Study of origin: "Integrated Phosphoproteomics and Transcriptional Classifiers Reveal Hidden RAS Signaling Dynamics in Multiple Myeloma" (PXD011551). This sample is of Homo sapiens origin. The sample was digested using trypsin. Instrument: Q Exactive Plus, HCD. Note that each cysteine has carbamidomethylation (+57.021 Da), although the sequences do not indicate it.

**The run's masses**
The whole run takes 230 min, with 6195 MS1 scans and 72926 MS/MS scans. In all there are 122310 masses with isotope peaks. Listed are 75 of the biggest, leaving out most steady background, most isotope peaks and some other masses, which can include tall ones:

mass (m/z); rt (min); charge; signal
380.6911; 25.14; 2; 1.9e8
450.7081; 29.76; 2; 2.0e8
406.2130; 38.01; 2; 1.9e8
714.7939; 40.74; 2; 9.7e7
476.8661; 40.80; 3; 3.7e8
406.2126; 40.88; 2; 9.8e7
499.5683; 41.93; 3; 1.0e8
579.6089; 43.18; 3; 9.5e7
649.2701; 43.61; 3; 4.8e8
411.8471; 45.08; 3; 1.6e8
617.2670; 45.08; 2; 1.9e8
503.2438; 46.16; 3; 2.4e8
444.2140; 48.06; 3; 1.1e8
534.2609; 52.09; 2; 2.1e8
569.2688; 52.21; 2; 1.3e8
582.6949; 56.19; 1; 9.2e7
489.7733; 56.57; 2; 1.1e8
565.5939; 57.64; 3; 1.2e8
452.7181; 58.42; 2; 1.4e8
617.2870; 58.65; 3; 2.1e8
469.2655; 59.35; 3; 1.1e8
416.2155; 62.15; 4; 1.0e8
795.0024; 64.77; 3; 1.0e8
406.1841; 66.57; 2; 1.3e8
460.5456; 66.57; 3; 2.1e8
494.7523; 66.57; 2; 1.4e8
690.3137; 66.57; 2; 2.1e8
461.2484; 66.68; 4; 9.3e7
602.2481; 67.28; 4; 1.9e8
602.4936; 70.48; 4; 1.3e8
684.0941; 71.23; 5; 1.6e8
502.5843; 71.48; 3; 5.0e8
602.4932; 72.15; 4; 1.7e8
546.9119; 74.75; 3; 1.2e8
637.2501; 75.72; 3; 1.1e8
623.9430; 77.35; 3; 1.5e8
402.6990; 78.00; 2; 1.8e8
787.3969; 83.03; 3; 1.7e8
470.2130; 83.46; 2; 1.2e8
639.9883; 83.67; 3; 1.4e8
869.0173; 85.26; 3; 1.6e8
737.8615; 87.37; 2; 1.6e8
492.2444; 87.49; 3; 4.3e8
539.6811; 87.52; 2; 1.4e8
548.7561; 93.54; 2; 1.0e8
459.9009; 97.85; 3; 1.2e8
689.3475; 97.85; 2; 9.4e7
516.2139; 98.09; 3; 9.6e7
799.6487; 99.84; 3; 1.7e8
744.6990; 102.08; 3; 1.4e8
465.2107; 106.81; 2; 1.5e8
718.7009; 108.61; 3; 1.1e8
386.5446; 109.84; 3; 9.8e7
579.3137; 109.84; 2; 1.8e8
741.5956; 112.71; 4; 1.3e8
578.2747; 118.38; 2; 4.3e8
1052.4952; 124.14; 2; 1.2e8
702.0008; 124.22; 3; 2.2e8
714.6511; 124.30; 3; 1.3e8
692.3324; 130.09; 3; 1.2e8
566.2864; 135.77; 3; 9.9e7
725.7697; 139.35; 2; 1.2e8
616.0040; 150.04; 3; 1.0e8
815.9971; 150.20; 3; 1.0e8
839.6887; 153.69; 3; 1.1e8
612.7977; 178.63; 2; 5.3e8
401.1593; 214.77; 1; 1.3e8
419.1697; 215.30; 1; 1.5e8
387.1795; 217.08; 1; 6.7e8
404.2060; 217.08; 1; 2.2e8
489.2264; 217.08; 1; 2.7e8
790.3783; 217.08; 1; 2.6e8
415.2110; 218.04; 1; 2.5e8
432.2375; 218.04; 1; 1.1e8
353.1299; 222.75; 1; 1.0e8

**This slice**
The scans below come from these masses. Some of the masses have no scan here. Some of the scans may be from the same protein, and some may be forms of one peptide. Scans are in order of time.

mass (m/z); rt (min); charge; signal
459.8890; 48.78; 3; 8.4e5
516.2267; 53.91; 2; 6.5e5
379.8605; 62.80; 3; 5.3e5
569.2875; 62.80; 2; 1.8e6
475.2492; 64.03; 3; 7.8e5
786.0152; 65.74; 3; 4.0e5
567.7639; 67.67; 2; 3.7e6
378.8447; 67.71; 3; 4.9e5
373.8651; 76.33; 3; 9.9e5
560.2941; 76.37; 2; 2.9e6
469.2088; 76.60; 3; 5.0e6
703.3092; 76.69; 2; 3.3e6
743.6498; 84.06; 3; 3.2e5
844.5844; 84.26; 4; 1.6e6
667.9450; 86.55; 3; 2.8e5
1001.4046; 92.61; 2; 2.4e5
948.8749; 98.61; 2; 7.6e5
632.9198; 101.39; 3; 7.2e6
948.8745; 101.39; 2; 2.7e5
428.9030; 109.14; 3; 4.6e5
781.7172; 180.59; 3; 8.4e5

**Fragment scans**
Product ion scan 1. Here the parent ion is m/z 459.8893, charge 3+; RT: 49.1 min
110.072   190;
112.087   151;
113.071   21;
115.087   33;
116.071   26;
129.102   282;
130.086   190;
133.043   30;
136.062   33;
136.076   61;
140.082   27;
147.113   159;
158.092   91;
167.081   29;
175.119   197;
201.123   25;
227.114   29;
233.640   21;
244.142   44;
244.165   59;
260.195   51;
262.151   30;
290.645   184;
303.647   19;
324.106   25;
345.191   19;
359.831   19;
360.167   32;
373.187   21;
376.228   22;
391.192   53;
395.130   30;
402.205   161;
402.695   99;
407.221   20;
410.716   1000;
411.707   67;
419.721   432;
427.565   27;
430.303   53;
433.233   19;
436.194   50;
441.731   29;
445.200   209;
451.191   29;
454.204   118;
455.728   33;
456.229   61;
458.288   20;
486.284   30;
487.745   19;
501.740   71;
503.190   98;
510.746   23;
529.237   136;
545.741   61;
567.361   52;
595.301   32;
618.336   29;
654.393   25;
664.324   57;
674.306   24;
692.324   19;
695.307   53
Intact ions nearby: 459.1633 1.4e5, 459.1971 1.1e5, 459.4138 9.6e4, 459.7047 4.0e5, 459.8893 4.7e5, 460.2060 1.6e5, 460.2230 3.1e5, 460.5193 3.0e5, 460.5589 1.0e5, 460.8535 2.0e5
Top hit: SRESS(+79.97)PSHGLLK
Probability: 75%
Alternative assignments: SRES(+79.97)SPSHGLLK [25%]
Positional isomers that this scan does not fully resolve.
Source protein: Deubiquitinating protein VCPIP1 (VCPIP1, Q96JH7)
Peak annotations, taking the likeliest candidate: 110.072 [imm(H)], 112.087 [imm(R-NH3)], 129.102 [y1-H2O], 130.086 [y1-NH3], 147.113 [y1], 227.114 [b2-NH3], 244.142 [b2], 260.195 [y2], 345.191 [a3], 373.187 [b3], 376.228 [y7 2+], 430.303 [y4], 454.204 [b9-H3PO4 2+], 503.190 [b9 2+], 510.746 [b10-H3PO4 2+], 529.237 [b5-H3PO4], 567.361 [y5], 654.393 [y6]

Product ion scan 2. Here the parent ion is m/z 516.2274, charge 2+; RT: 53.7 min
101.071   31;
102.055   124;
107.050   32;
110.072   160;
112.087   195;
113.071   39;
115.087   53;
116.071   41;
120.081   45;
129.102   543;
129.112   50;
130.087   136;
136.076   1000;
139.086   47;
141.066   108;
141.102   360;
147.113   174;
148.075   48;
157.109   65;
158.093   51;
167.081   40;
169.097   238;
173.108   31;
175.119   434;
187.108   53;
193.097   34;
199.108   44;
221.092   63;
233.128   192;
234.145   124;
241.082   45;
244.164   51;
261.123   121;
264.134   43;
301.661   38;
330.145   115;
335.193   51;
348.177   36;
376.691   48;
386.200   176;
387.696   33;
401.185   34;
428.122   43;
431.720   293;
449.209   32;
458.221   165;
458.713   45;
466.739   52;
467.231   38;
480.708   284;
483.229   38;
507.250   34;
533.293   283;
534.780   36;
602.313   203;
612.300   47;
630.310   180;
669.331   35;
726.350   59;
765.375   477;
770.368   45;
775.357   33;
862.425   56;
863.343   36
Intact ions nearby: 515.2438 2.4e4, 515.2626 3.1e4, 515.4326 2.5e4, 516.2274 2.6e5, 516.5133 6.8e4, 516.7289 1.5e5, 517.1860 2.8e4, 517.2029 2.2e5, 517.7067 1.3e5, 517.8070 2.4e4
Top hit: APYS(+79.97)PTTSK
Probability: 99%
Source protein: Deubiquitinating protein VCPIP1 (VCPIP1, Q96JH7)
Peak annotations: 129.102 [y1-H2O], 130.087 [y1-NH3], 136.076 [imm(Y)], 141.102 [a2], 147.113 [y1], 169.097 [b2], 199.108 [int PT], 233.128 [int PY-CO], 234.145 [y2], 261.123 [int PY], 301.661 [y6-H3PO4 2+], 335.193 [y3], 401.185 [b4-H3PO4], 428.122 [int PYS(+79.97)], 431.720 [y8-H3PO4 2+], 480.708 [y8 2+], 533.293 [y5], 602.313 [y6-H3PO4], 765.375 [y7-H3PO4], 862.425 [y8-H3PO4]

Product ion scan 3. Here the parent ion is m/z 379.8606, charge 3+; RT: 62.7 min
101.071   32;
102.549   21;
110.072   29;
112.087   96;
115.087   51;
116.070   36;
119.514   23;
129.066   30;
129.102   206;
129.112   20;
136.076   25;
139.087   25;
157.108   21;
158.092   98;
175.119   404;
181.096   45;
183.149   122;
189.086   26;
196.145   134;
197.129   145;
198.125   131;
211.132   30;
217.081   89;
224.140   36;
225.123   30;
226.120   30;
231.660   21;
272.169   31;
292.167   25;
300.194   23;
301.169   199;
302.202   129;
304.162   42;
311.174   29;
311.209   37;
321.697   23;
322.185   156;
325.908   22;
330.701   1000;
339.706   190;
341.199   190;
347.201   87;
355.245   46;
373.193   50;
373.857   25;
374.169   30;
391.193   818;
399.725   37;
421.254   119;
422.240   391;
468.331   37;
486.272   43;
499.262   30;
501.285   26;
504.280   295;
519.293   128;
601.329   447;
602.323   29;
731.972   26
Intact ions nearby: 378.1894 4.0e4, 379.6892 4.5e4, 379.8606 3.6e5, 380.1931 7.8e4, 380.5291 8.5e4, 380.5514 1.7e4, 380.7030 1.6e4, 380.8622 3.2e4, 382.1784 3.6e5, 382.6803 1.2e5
Top hit: QLS(+79.97)KPLSER
Probability: 99%
Source protein: Phosphofurin acidic cluster sorting protein 1 (PACS1, Q6VY07)
Peak annotations: 101.071 [a1], 112.087 [imm(R-NH3)], 157.108 [y1-H2O], 158.092 [y1-NH3], 175.119 [y1], 224.140 [b2-H2O], 225.123 [b2-NH3], 292.167 [y5-H2O 2+], 301.169 [y5 2+], 304.162 [y2], 311.174 [b3-H3PO4], 347.201 [p-H3PO4 3+], 373.857 [p-H2O 3+], 374.169 [y3-NH3], 391.193 [y3], 399.725 [y7-H3PO4 2+], 486.272 [y4-H2O], 504.280 [y4], 601.329 [y5]

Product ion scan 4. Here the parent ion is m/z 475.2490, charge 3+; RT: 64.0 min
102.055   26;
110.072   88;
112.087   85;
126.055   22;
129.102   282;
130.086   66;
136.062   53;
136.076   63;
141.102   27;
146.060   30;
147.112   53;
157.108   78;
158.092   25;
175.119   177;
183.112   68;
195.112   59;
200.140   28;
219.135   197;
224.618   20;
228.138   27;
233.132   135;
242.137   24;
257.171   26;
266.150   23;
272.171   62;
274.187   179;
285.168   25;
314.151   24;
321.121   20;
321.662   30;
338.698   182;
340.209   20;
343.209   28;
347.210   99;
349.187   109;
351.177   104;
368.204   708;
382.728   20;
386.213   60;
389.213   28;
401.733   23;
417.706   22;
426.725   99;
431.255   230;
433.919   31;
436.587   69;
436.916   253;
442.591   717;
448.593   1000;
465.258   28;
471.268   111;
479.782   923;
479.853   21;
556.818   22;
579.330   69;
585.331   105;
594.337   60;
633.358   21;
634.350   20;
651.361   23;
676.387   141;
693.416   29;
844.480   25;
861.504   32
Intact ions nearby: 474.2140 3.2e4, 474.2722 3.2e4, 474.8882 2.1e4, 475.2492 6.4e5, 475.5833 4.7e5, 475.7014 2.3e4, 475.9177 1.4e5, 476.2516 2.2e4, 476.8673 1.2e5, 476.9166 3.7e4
Top hit: RGAT(+79.97)PPAPPRAPR
Probability: 99%
Source protein: Sterile alpha motif domain-containing protein 1 (SAMD1, Q6SPF0)
Peak annotations: 112.087 [imm(R-NH3)], 157.108 [y1-H2O], 158.092 [y1-NH3], 175.119 [y1], 195.112 [int PP], 233.132 [b5-H3PO4 2+], 257.171 [a3], 266.150 [int PPA], 272.171 [y2], 285.168 [b3], 338.698 [y6-NH3 2+], 343.209 [y3], 347.210 [y6 2+], 368.204 [b4-H3PO4], 382.728 [y7 2+], 431.255 [y8 2+], 442.591 [p-H3PO4 3+], 465.258 [b5-H3PO4], 471.268 [y9-NH3 2+], 479.782 [y9 2+], 556.818 [y11-H3PO4 2+], 579.330 [y5-NH3], 585.331 [y12-H3PO4 2+], 676.387 [y6-NH3], 693.416 [y6], 844.480 [y8-NH3], 861.504 [y8]

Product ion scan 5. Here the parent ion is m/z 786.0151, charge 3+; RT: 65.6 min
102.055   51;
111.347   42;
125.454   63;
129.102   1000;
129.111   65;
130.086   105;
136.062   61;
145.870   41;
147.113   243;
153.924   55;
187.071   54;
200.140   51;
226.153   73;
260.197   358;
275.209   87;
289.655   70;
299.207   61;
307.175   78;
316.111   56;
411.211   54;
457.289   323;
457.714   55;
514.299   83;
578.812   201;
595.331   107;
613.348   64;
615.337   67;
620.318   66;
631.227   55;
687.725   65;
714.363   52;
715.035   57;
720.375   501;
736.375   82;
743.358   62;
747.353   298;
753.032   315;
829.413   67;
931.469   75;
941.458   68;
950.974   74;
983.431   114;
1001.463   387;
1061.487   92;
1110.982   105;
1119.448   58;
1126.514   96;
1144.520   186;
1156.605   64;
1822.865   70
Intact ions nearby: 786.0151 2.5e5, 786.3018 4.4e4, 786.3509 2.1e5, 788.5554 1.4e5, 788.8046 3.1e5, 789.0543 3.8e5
Top hit: KAVAEEDNGSIGEETDSS(+79.97)PGRK
Probability: 70%
Alternative assignments: KAVAEEDNGSIGEETDS(+79.97)SPGRK [20%]
Positional isomers that this scan does not fully resolve.
Source protein: Stromal interaction molecule 1 (STIM1, Q13586)
Peak annotations, taking the likeliest candidate: 102.055 [imm(E)], 129.102 [y1-H2O], 130.086 [y1-NH3], 147.113 [y1], 200.140 [b2], 299.207 [b3], 307.175 [y6-H3PO4 2+], 457.289 [y4], 457.714 [b9 2+], 613.348 [y6-H3PO4], 743.358 [b7], 829.413 [y8-H3PO4], 1001.463 [b10], 1144.520 [y11-H3PO4]

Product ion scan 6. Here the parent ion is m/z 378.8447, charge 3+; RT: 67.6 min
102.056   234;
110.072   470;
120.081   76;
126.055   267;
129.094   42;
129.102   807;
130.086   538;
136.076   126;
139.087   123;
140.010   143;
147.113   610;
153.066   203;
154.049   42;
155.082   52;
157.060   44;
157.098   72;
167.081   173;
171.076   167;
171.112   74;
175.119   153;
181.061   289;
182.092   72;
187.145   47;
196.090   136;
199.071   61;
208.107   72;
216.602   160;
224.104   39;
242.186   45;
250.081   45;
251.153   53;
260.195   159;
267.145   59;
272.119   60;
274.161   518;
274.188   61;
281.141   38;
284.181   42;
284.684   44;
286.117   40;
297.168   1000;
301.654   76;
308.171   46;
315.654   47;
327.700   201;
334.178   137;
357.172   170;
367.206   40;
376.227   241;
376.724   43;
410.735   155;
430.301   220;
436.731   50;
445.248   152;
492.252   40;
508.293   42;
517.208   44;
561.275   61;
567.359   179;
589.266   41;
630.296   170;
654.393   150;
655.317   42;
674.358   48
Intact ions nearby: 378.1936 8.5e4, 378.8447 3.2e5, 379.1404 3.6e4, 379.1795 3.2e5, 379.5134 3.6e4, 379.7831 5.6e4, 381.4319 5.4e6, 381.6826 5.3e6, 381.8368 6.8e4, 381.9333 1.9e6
Top hit: ESS(+79.97)PSHGLLK
Probability: 90%
Alternative assignments: ES(+79.97)SPSHGLLK [10%]
Positional isomers that this scan does not fully resolve.
Source protein: Deubiquitinating protein VCPIP1 (VCPIP1, Q96JH7)
Peak annotations, taking the likeliest candidate: 102.056 [a1], 110.072 [imm(H)], 129.102 [y1-H2O], 130.086 [y1-NH3], 147.113 [y1], 187.145 [y3 2+], 199.071 [b2-H2O], 242.186 [y2-H2O], 251.153 [y7 3+], 260.195 [y2], 284.181 [y5 2+], 308.171 [int HGL], 327.700 [y6 2+], 376.227 [y7 2+], 410.735 [y8-H3PO4 2+], 430.301 [y4], 492.252 [int PSHGL], 567.359 [y5], 654.393 [y6]

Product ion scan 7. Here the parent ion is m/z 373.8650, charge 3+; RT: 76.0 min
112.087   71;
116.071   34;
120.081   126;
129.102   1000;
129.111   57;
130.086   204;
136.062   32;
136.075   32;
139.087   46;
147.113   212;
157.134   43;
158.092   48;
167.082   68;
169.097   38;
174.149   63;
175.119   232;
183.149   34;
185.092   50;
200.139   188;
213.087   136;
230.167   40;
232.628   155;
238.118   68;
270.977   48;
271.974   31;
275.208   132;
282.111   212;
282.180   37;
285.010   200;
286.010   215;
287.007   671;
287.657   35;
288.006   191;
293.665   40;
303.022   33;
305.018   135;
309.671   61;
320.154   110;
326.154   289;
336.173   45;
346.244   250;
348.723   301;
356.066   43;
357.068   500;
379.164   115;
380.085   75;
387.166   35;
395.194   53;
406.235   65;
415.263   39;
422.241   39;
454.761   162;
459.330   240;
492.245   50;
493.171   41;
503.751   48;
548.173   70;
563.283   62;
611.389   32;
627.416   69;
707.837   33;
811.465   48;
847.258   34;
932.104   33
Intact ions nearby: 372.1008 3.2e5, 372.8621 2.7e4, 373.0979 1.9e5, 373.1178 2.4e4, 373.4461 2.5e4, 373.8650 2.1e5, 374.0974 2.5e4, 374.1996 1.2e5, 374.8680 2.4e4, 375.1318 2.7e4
Top hit: LPDS(+79.97)PALAKK
Probability: 99%
Source protein: Stromal interaction molecule 1 (STIM1, Q13586)
Peak annotations: 129.102 [y1-H2O], 130.086 [y1-NH3], 147.113 [y1], 183.149 [a2], 230.167 [y4 2+], 275.208 [y2], 282.180 [int PAL], 336.173 [y9 3+], 346.244 [y3], 348.723 [y7-H3PO4 2+], 380.085 [int PDS(+79.97)], 395.194 [b4-H3PO4], 406.235 [y8-H3PO4 2+], 454.761 [y9-H3PO4 2+], 459.330 [y4], 492.245 [b5-H3PO4], 493.171 [b4], 503.751 [y9 2+], 548.173 [int PDS(+79.97)PA], 563.283 [b6-H3PO4], 627.416 [y6], 811.465 [y8-H3PO4]

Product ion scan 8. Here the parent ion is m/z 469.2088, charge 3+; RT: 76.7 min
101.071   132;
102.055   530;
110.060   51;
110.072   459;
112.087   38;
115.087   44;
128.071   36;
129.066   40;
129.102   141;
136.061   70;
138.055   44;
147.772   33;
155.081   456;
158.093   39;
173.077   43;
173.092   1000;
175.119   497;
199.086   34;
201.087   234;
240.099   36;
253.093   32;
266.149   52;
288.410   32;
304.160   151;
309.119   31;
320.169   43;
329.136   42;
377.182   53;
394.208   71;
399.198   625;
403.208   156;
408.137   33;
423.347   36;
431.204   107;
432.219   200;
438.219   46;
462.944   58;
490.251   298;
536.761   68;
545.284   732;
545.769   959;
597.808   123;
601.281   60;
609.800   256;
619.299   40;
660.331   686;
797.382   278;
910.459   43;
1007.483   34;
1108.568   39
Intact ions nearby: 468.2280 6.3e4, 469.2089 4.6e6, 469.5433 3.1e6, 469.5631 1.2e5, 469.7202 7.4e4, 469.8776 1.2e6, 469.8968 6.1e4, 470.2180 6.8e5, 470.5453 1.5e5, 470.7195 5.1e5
Top hit: AEQS(+79.97)LHDLQER
Probability: 99%
Source protein: Stromal interaction molecule 1 (STIM1, Q13586)
Peak annotations: 101.071 [imm(Q)], 102.055 [imm(E)], 110.072 [imm(H)], 112.087 [imm(R-NH3)], 158.093 [y1-NH3], 173.092 [a2], 175.119 [y1], 201.087 [b2], 253.093 [int HD], 304.160 [y2], 399.198 [y6 2+], 432.219 [y3], 490.251 [y8-H3PO4 2+], 660.331 [y5], 797.382 [y6]

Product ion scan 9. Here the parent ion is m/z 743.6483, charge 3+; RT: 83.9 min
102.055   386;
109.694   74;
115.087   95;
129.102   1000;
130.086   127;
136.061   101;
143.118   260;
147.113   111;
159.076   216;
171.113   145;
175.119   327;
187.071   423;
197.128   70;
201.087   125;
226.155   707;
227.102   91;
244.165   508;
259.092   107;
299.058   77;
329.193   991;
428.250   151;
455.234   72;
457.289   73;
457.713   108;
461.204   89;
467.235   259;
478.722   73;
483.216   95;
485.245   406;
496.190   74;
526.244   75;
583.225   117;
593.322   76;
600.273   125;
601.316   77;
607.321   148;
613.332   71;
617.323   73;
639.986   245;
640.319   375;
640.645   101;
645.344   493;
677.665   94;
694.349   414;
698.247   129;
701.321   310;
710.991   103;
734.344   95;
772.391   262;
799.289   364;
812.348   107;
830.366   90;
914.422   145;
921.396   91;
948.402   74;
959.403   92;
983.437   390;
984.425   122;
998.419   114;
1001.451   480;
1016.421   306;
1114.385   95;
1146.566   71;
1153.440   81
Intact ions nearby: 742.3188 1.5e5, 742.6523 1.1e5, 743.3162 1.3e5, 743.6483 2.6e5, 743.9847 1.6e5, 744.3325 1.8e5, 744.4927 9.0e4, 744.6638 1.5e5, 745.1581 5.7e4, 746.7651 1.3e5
Top hit: KAVAEEDNGSIGEETDSS(+79.97)PGR via the M+1 peak
Probability: 95%
Source protein: Stromal interaction molecule 1 (STIM1, Q13586)
Peak annotations: 102.055 [imm(E)], 175.119 [y1], 329.193 [y3], 457.713 [b9 2+], 485.245 [y5-H3PO4], 496.190 [y4], 583.225 [y5], 600.273 [y6-H3PO4], 698.247 [y6], 701.321 [y7-H3PO4], 799.289 [y7], 830.366 [y8-H3PO4], 914.422 [b9], 959.403 [y9-H3PO4], 983.437 [b10-H2O], 984.425 [b10-NH3], 1001.451 [b10], 1016.421 [y10-H3PO4]

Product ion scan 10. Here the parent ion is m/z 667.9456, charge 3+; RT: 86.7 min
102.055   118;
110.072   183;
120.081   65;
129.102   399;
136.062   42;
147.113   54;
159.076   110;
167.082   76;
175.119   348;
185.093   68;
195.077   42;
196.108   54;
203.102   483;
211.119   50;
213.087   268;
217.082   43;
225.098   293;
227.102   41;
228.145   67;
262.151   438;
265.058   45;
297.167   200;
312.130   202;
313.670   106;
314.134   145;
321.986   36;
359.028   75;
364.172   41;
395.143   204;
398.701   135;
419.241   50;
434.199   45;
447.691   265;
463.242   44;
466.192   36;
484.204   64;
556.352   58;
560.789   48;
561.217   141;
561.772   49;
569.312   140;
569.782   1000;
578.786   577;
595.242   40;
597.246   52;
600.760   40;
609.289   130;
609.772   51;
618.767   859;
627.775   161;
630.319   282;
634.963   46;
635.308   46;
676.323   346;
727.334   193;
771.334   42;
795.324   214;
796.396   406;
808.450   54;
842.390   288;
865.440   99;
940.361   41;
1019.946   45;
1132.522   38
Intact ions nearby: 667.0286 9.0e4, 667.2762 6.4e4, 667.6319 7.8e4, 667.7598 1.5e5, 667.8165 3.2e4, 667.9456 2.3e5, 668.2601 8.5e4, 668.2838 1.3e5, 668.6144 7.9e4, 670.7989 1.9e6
Top hit: SHSPSSPDPDTPS(+79.97)PVGDSR
Probability: 90%
Source protein: Stromal interaction molecule 1 (STIM1, Q13586)
Peak annotations: 110.072 [imm(H)], 175.119 [y1], 225.098 [b2], 262.151 [y2], 312.130 [b3], 314.134 [int PDT], 398.701 [y8-H3PO4 2+], 434.199 [y4], 447.691 [y8 2+], 484.204 [int PSSPD], 595.242 [y11-H2O 2+], 630.319 [y6], 795.324 [b8], 796.396 [y8-H3PO4]

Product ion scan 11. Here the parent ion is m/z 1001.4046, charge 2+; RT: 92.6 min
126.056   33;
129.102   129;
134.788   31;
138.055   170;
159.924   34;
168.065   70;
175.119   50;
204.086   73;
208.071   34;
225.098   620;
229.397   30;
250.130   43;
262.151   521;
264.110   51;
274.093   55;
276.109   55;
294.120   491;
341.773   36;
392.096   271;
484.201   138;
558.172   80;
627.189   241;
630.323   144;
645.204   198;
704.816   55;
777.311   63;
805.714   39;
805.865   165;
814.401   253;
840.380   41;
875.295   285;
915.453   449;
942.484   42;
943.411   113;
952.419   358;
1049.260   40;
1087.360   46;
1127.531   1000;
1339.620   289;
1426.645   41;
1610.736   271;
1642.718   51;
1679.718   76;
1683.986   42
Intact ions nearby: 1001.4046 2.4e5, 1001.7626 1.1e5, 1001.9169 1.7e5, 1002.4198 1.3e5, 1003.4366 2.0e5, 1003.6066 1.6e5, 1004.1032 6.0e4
The same neutral mass as scan 10, in a different charge state, but 6 min later. A modification may sit on another residue here, which would move the fragments between the two sites. Shared peaks include scan 10's b2, y1, y2 and y6.
Top hit: SHS(+79.97)PSSPDPDTPSPVGDSR
Probability: 90%
Source protein: Stromal interaction molecule 1 (STIM1, Q13586)
Peak annotations: 175.119 [y1], 225.098 [b2], 262.151 [y2], 294.120 [b3-H3PO4], 392.096 [b3], 484.201 [int PSSPD], 558.172 [b5-H2O], 630.323 [y6], 645.204 [b6-H2O], 704.816 [y14-H2O 2+], 777.311 [b8-H3PO4], 805.865 [y16 2+], 814.401 [y8], 840.380 [y17-H3PO4 2+], 875.295 [b8], 915.453 [y9], 952.419 [p-H3PO4 2+], 1087.360 [b10], 1127.531 [y11], 1339.620 [y13], 1426.645 [y14], 1610.736 [y16], 1642.718 [b17-H3PO4]

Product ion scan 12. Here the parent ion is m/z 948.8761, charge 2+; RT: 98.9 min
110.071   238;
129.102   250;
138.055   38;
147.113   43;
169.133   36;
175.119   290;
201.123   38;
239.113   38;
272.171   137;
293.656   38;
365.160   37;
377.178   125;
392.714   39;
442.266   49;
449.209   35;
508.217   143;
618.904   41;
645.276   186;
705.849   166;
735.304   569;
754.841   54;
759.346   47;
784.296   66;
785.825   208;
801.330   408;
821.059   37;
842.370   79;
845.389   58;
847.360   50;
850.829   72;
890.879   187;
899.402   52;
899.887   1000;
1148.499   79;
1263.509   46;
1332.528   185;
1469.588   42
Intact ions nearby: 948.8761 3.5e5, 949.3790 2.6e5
Top hit: DLTHS(+79.97)DSESSLHMSDR
Probability: 99%
Source protein: Stromal interaction molecule 1 (STIM1, Q13586)
Peak annotations: 110.071 [imm(H)], 175.119 [y1], 201.123 [a2], 239.113 [int TH], 377.178 [y3], 449.209 [b4-H2O], 508.217 [y4], 645.276 [y5], 735.304 [y13-H3PO4 2+], 784.296 [y13 2+], 785.825 [y14-H3PO4 2+], 842.370 [y15-H3PO4 2+], 845.389 [y7], 899.887 [p-H3PO4 2+], 1148.499 [y10], 1263.509 [y11], 1332.528 [y12-H3PO4], 1469.588 [y13-H3PO4]

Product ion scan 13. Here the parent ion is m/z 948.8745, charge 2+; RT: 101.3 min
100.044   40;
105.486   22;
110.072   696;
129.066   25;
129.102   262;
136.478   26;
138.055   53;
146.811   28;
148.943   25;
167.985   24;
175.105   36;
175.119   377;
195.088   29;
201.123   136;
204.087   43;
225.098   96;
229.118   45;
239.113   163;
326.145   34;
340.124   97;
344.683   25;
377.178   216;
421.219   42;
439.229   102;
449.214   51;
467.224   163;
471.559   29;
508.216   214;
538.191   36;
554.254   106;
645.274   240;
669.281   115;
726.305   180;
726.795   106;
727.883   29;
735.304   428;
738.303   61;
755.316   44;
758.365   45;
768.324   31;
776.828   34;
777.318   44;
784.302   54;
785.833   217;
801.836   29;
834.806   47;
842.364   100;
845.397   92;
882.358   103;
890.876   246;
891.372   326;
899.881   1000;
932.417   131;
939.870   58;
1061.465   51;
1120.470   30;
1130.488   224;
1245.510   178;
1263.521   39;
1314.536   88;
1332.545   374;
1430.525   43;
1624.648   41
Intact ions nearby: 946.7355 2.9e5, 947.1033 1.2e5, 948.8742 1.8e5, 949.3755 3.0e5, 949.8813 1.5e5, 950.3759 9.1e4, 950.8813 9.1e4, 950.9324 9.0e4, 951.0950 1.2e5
Same precursor as scan 12, but 2 min later. A modification may sit on another residue here, which would move the fragments between the two sites. Recurring here: scan 12's y1, y3, y4, y5, y7 and y13 2+.
Top hit: DLTHSDS(+79.97)ESSLHMSDR
Probability: 99%
Source protein: Stromal interaction molecule 1 (STIM1, Q13586)
Peak annotations: 110.072 [imm(H)], 175.119 [y1], 201.123 [a2], 225.098 [int HS], 229.118 [b2], 239.113 [int TH], 326.145 [int THS], 340.124 [int HSD], 377.178 [y3], 439.229 [a4], 449.214 [b4-H2O], 467.224 [b4], 508.216 [y4], 554.254 [b5], 645.274 [y5], 669.281 [b6], 735.304 [y13-H3PO4 2+], 738.303 [b7-H3PO4], 755.316 [b14-H3PO4 2+], 758.365 [y6], 784.302 [y13 2+], 785.833 [y14-H3PO4 2+], 834.806 [y14 2+], 842.364 [y15-H3PO4 2+], 845.397 [y7], 882.358 [y15-H2O 2+], 891.372 [y15 2+], 899.881 [p-H3PO4 2+], 932.417 [y8], 939.870 [p-H2O 2+], 1061.465 [y9], 1130.488 [y10-H3PO4], 1245.510 [y11-H3PO4], 1332.545 [y12-H3PO4], 1430.525 [y12], 1624.648 [b15-H3PO4]

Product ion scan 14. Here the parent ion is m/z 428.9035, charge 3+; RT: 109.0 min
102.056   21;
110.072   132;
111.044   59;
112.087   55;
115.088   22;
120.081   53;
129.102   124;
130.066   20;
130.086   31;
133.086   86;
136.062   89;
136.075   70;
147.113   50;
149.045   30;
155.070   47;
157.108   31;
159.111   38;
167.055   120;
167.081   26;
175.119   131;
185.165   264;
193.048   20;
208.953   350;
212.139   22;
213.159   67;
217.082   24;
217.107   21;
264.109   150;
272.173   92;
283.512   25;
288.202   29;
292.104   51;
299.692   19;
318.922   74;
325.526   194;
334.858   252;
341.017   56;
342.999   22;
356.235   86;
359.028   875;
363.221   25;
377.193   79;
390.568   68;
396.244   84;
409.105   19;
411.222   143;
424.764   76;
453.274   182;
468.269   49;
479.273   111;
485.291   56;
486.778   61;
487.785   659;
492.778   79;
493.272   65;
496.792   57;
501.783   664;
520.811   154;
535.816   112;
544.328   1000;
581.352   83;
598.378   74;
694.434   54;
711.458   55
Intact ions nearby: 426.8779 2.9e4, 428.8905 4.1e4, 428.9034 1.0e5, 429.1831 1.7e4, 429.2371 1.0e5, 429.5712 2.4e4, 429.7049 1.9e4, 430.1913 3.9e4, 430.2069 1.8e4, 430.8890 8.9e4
Top hit: VLS(+79.97)GHLLGRPR
Probability: 99%
Source protein: Alkyldihydroxyacetonephosphate synthase, peroxisomal (AGPS, O00116)
Peak annotations: 110.072 [imm(H)], 112.087 [imm(R-NH3)], 157.108 [y1-H2O], 175.119 [y1], 185.165 [a2], 213.159 [b2], 272.173 [y2], 299.692 [y5 2+], 356.235 [y6 2+], 396.244 [p-H3PO4 3+], 424.764 [y7 2+], 453.274 [y8 2+], 468.269 [y4-NH3], 485.291 [y4], 487.785 [y9-H3PO4 2+], 544.328 [y10-H3PO4 2+], 581.352 [y5-NH3], 598.378 [y5], 694.434 [y6-NH3], 711.458 [y6]

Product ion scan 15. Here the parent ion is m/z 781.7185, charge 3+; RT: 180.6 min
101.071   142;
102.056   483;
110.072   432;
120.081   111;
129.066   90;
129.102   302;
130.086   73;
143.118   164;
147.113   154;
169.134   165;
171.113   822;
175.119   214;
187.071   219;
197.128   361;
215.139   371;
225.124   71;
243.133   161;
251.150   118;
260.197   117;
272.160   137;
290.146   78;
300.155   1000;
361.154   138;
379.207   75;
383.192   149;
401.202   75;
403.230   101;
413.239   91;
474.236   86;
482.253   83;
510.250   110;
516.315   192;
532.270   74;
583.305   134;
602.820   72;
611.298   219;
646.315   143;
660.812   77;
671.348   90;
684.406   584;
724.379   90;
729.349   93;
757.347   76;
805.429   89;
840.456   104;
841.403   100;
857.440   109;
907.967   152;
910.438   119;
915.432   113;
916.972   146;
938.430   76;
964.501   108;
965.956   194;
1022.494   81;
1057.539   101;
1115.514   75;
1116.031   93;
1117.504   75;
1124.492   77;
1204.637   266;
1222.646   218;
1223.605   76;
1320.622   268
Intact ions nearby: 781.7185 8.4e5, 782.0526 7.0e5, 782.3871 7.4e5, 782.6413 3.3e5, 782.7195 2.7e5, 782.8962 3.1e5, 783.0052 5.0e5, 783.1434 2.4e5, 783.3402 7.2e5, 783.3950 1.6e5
Top hit: LGELTMQLHPVADSS(+79.97)PAGAQIK
Probability: 60%
Alternative assignments: LGELTMQLHPVADS(+79.97)SPAGAQIK [40%]
Positional isomers that this scan does not fully resolve.
Source protein: a variant or close relative of BPTF-associated chromatin complex component 1 (BACC1, Q8IXM2)
Peak annotations, taking the likeliest candidate: 101.071 [imm(Q)], 102.056 [imm(E)], 110.072 [imm(H)], 129.066 [int AG], 129.102 [y1-H2O], 130.086 [y1-NH3], 143.118 [a2], 147.113 [y1], 169.134 [int PV-CO], 171.113 [b2], 187.071 [int GE], 197.128 [int PV], 215.139 [int LT], 225.124 [int EL-H2O], 243.133 [int EL], 251.150 [int LH], 260.197 [y2], 272.160 [a3], 300.155 [b3], 361.154 [int TMQ], 379.207 [int QLH], 383.192 [int PVAD], 401.202 [int GELT], 413.239 [b4], 474.236 [int LTMQ], 510.250 [int MQLH], 516.315 [y5], 660.812 [y13 2+], 684.406 [y7], 729.349 [y14 2+], 840.456 [y9-H3PO4], 841.403 [y16-NH3 2+], 915.432 [y17 2+], 916.972 [y18-H3PO4 2+], 938.430 [y9], 965.956 [y18 2+], 1022.494 [y19 2+], 1115.514 [y21 2+], 1124.492 [y11], 1222.646 [y13-H3PO4], 1320.622 [y13]

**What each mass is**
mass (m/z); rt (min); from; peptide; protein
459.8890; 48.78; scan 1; SRESS(+79.97)PSHGLLK (site uncertain); VCPIP1
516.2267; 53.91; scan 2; APYS(+79.97)PTTSK; VCPIP1
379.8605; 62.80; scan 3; QLS(+79.97)KPLSER; PACS1
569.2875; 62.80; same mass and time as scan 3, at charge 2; QLS(+79.97)KPLSER; PACS1
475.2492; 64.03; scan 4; RGAT(+79.97)PPAPPRAPR; SAMD1
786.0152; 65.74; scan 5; KAVAEEDNGSIGEETDSS(+79.97)PGRK (site uncertain); STIM1
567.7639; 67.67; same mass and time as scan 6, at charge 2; ESS(+79.97)PSHGLLK (site uncertain); VCPIP1
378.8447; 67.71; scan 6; ESS(+79.97)PSHGLLK (site uncertain); VCPIP1
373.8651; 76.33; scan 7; LPDS(+79.97)PALAKK; STIM1
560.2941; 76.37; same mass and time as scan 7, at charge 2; LPDS(+79.97)PALAKK; STIM1
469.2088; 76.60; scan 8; AEQS(+79.97)LHDLQER; STIM1
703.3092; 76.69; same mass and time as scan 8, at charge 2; AEQS(+79.97)LHDLQER; STIM1
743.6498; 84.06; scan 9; KAVAEEDNGSIGEETDSS(+79.97)PGR via the M+1 peak; STIM1
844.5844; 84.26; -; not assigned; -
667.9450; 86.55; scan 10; SHSPSSPDPDTPS(+79.97)PVGDSR; STIM1
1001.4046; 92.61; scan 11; SHS(+79.97)PSSPDPDTPSPVGDSR; STIM1
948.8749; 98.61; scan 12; DLTHS(+79.97)DSESSLHMSDR; STIM1
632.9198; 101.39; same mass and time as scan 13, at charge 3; DLTHSDS(+79.97)ESSLHMSDR; STIM1
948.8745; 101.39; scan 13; DLTHSDS(+79.97)ESSLHMSDR; STIM1
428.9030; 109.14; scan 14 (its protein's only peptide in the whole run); VLS(+79.97)GHLLGRPR; AGPS (rests on one peptide)
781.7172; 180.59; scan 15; LGELTMQLHPVADSS(+79.97)PAGAQIK (site uncertain); a variant or close relative of BACC1

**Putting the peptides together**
- Scans 1, 2 and 6: 3 peptides of Deubiquitinating protein VCPIP1 (VCPIP1, Q96JH7). These scans cover residues 765-773 and 994-1005 of its 1222 residues.
- Scans 5, 7, 8, 9, 10, 11, 12 and 13: 6 peptides of Stromal interaction molecule 1 (STIM1, Q13586). These scans cover residues 254-264, 515-530, 572-581, 616-634 and 651-672 of its 685 residues.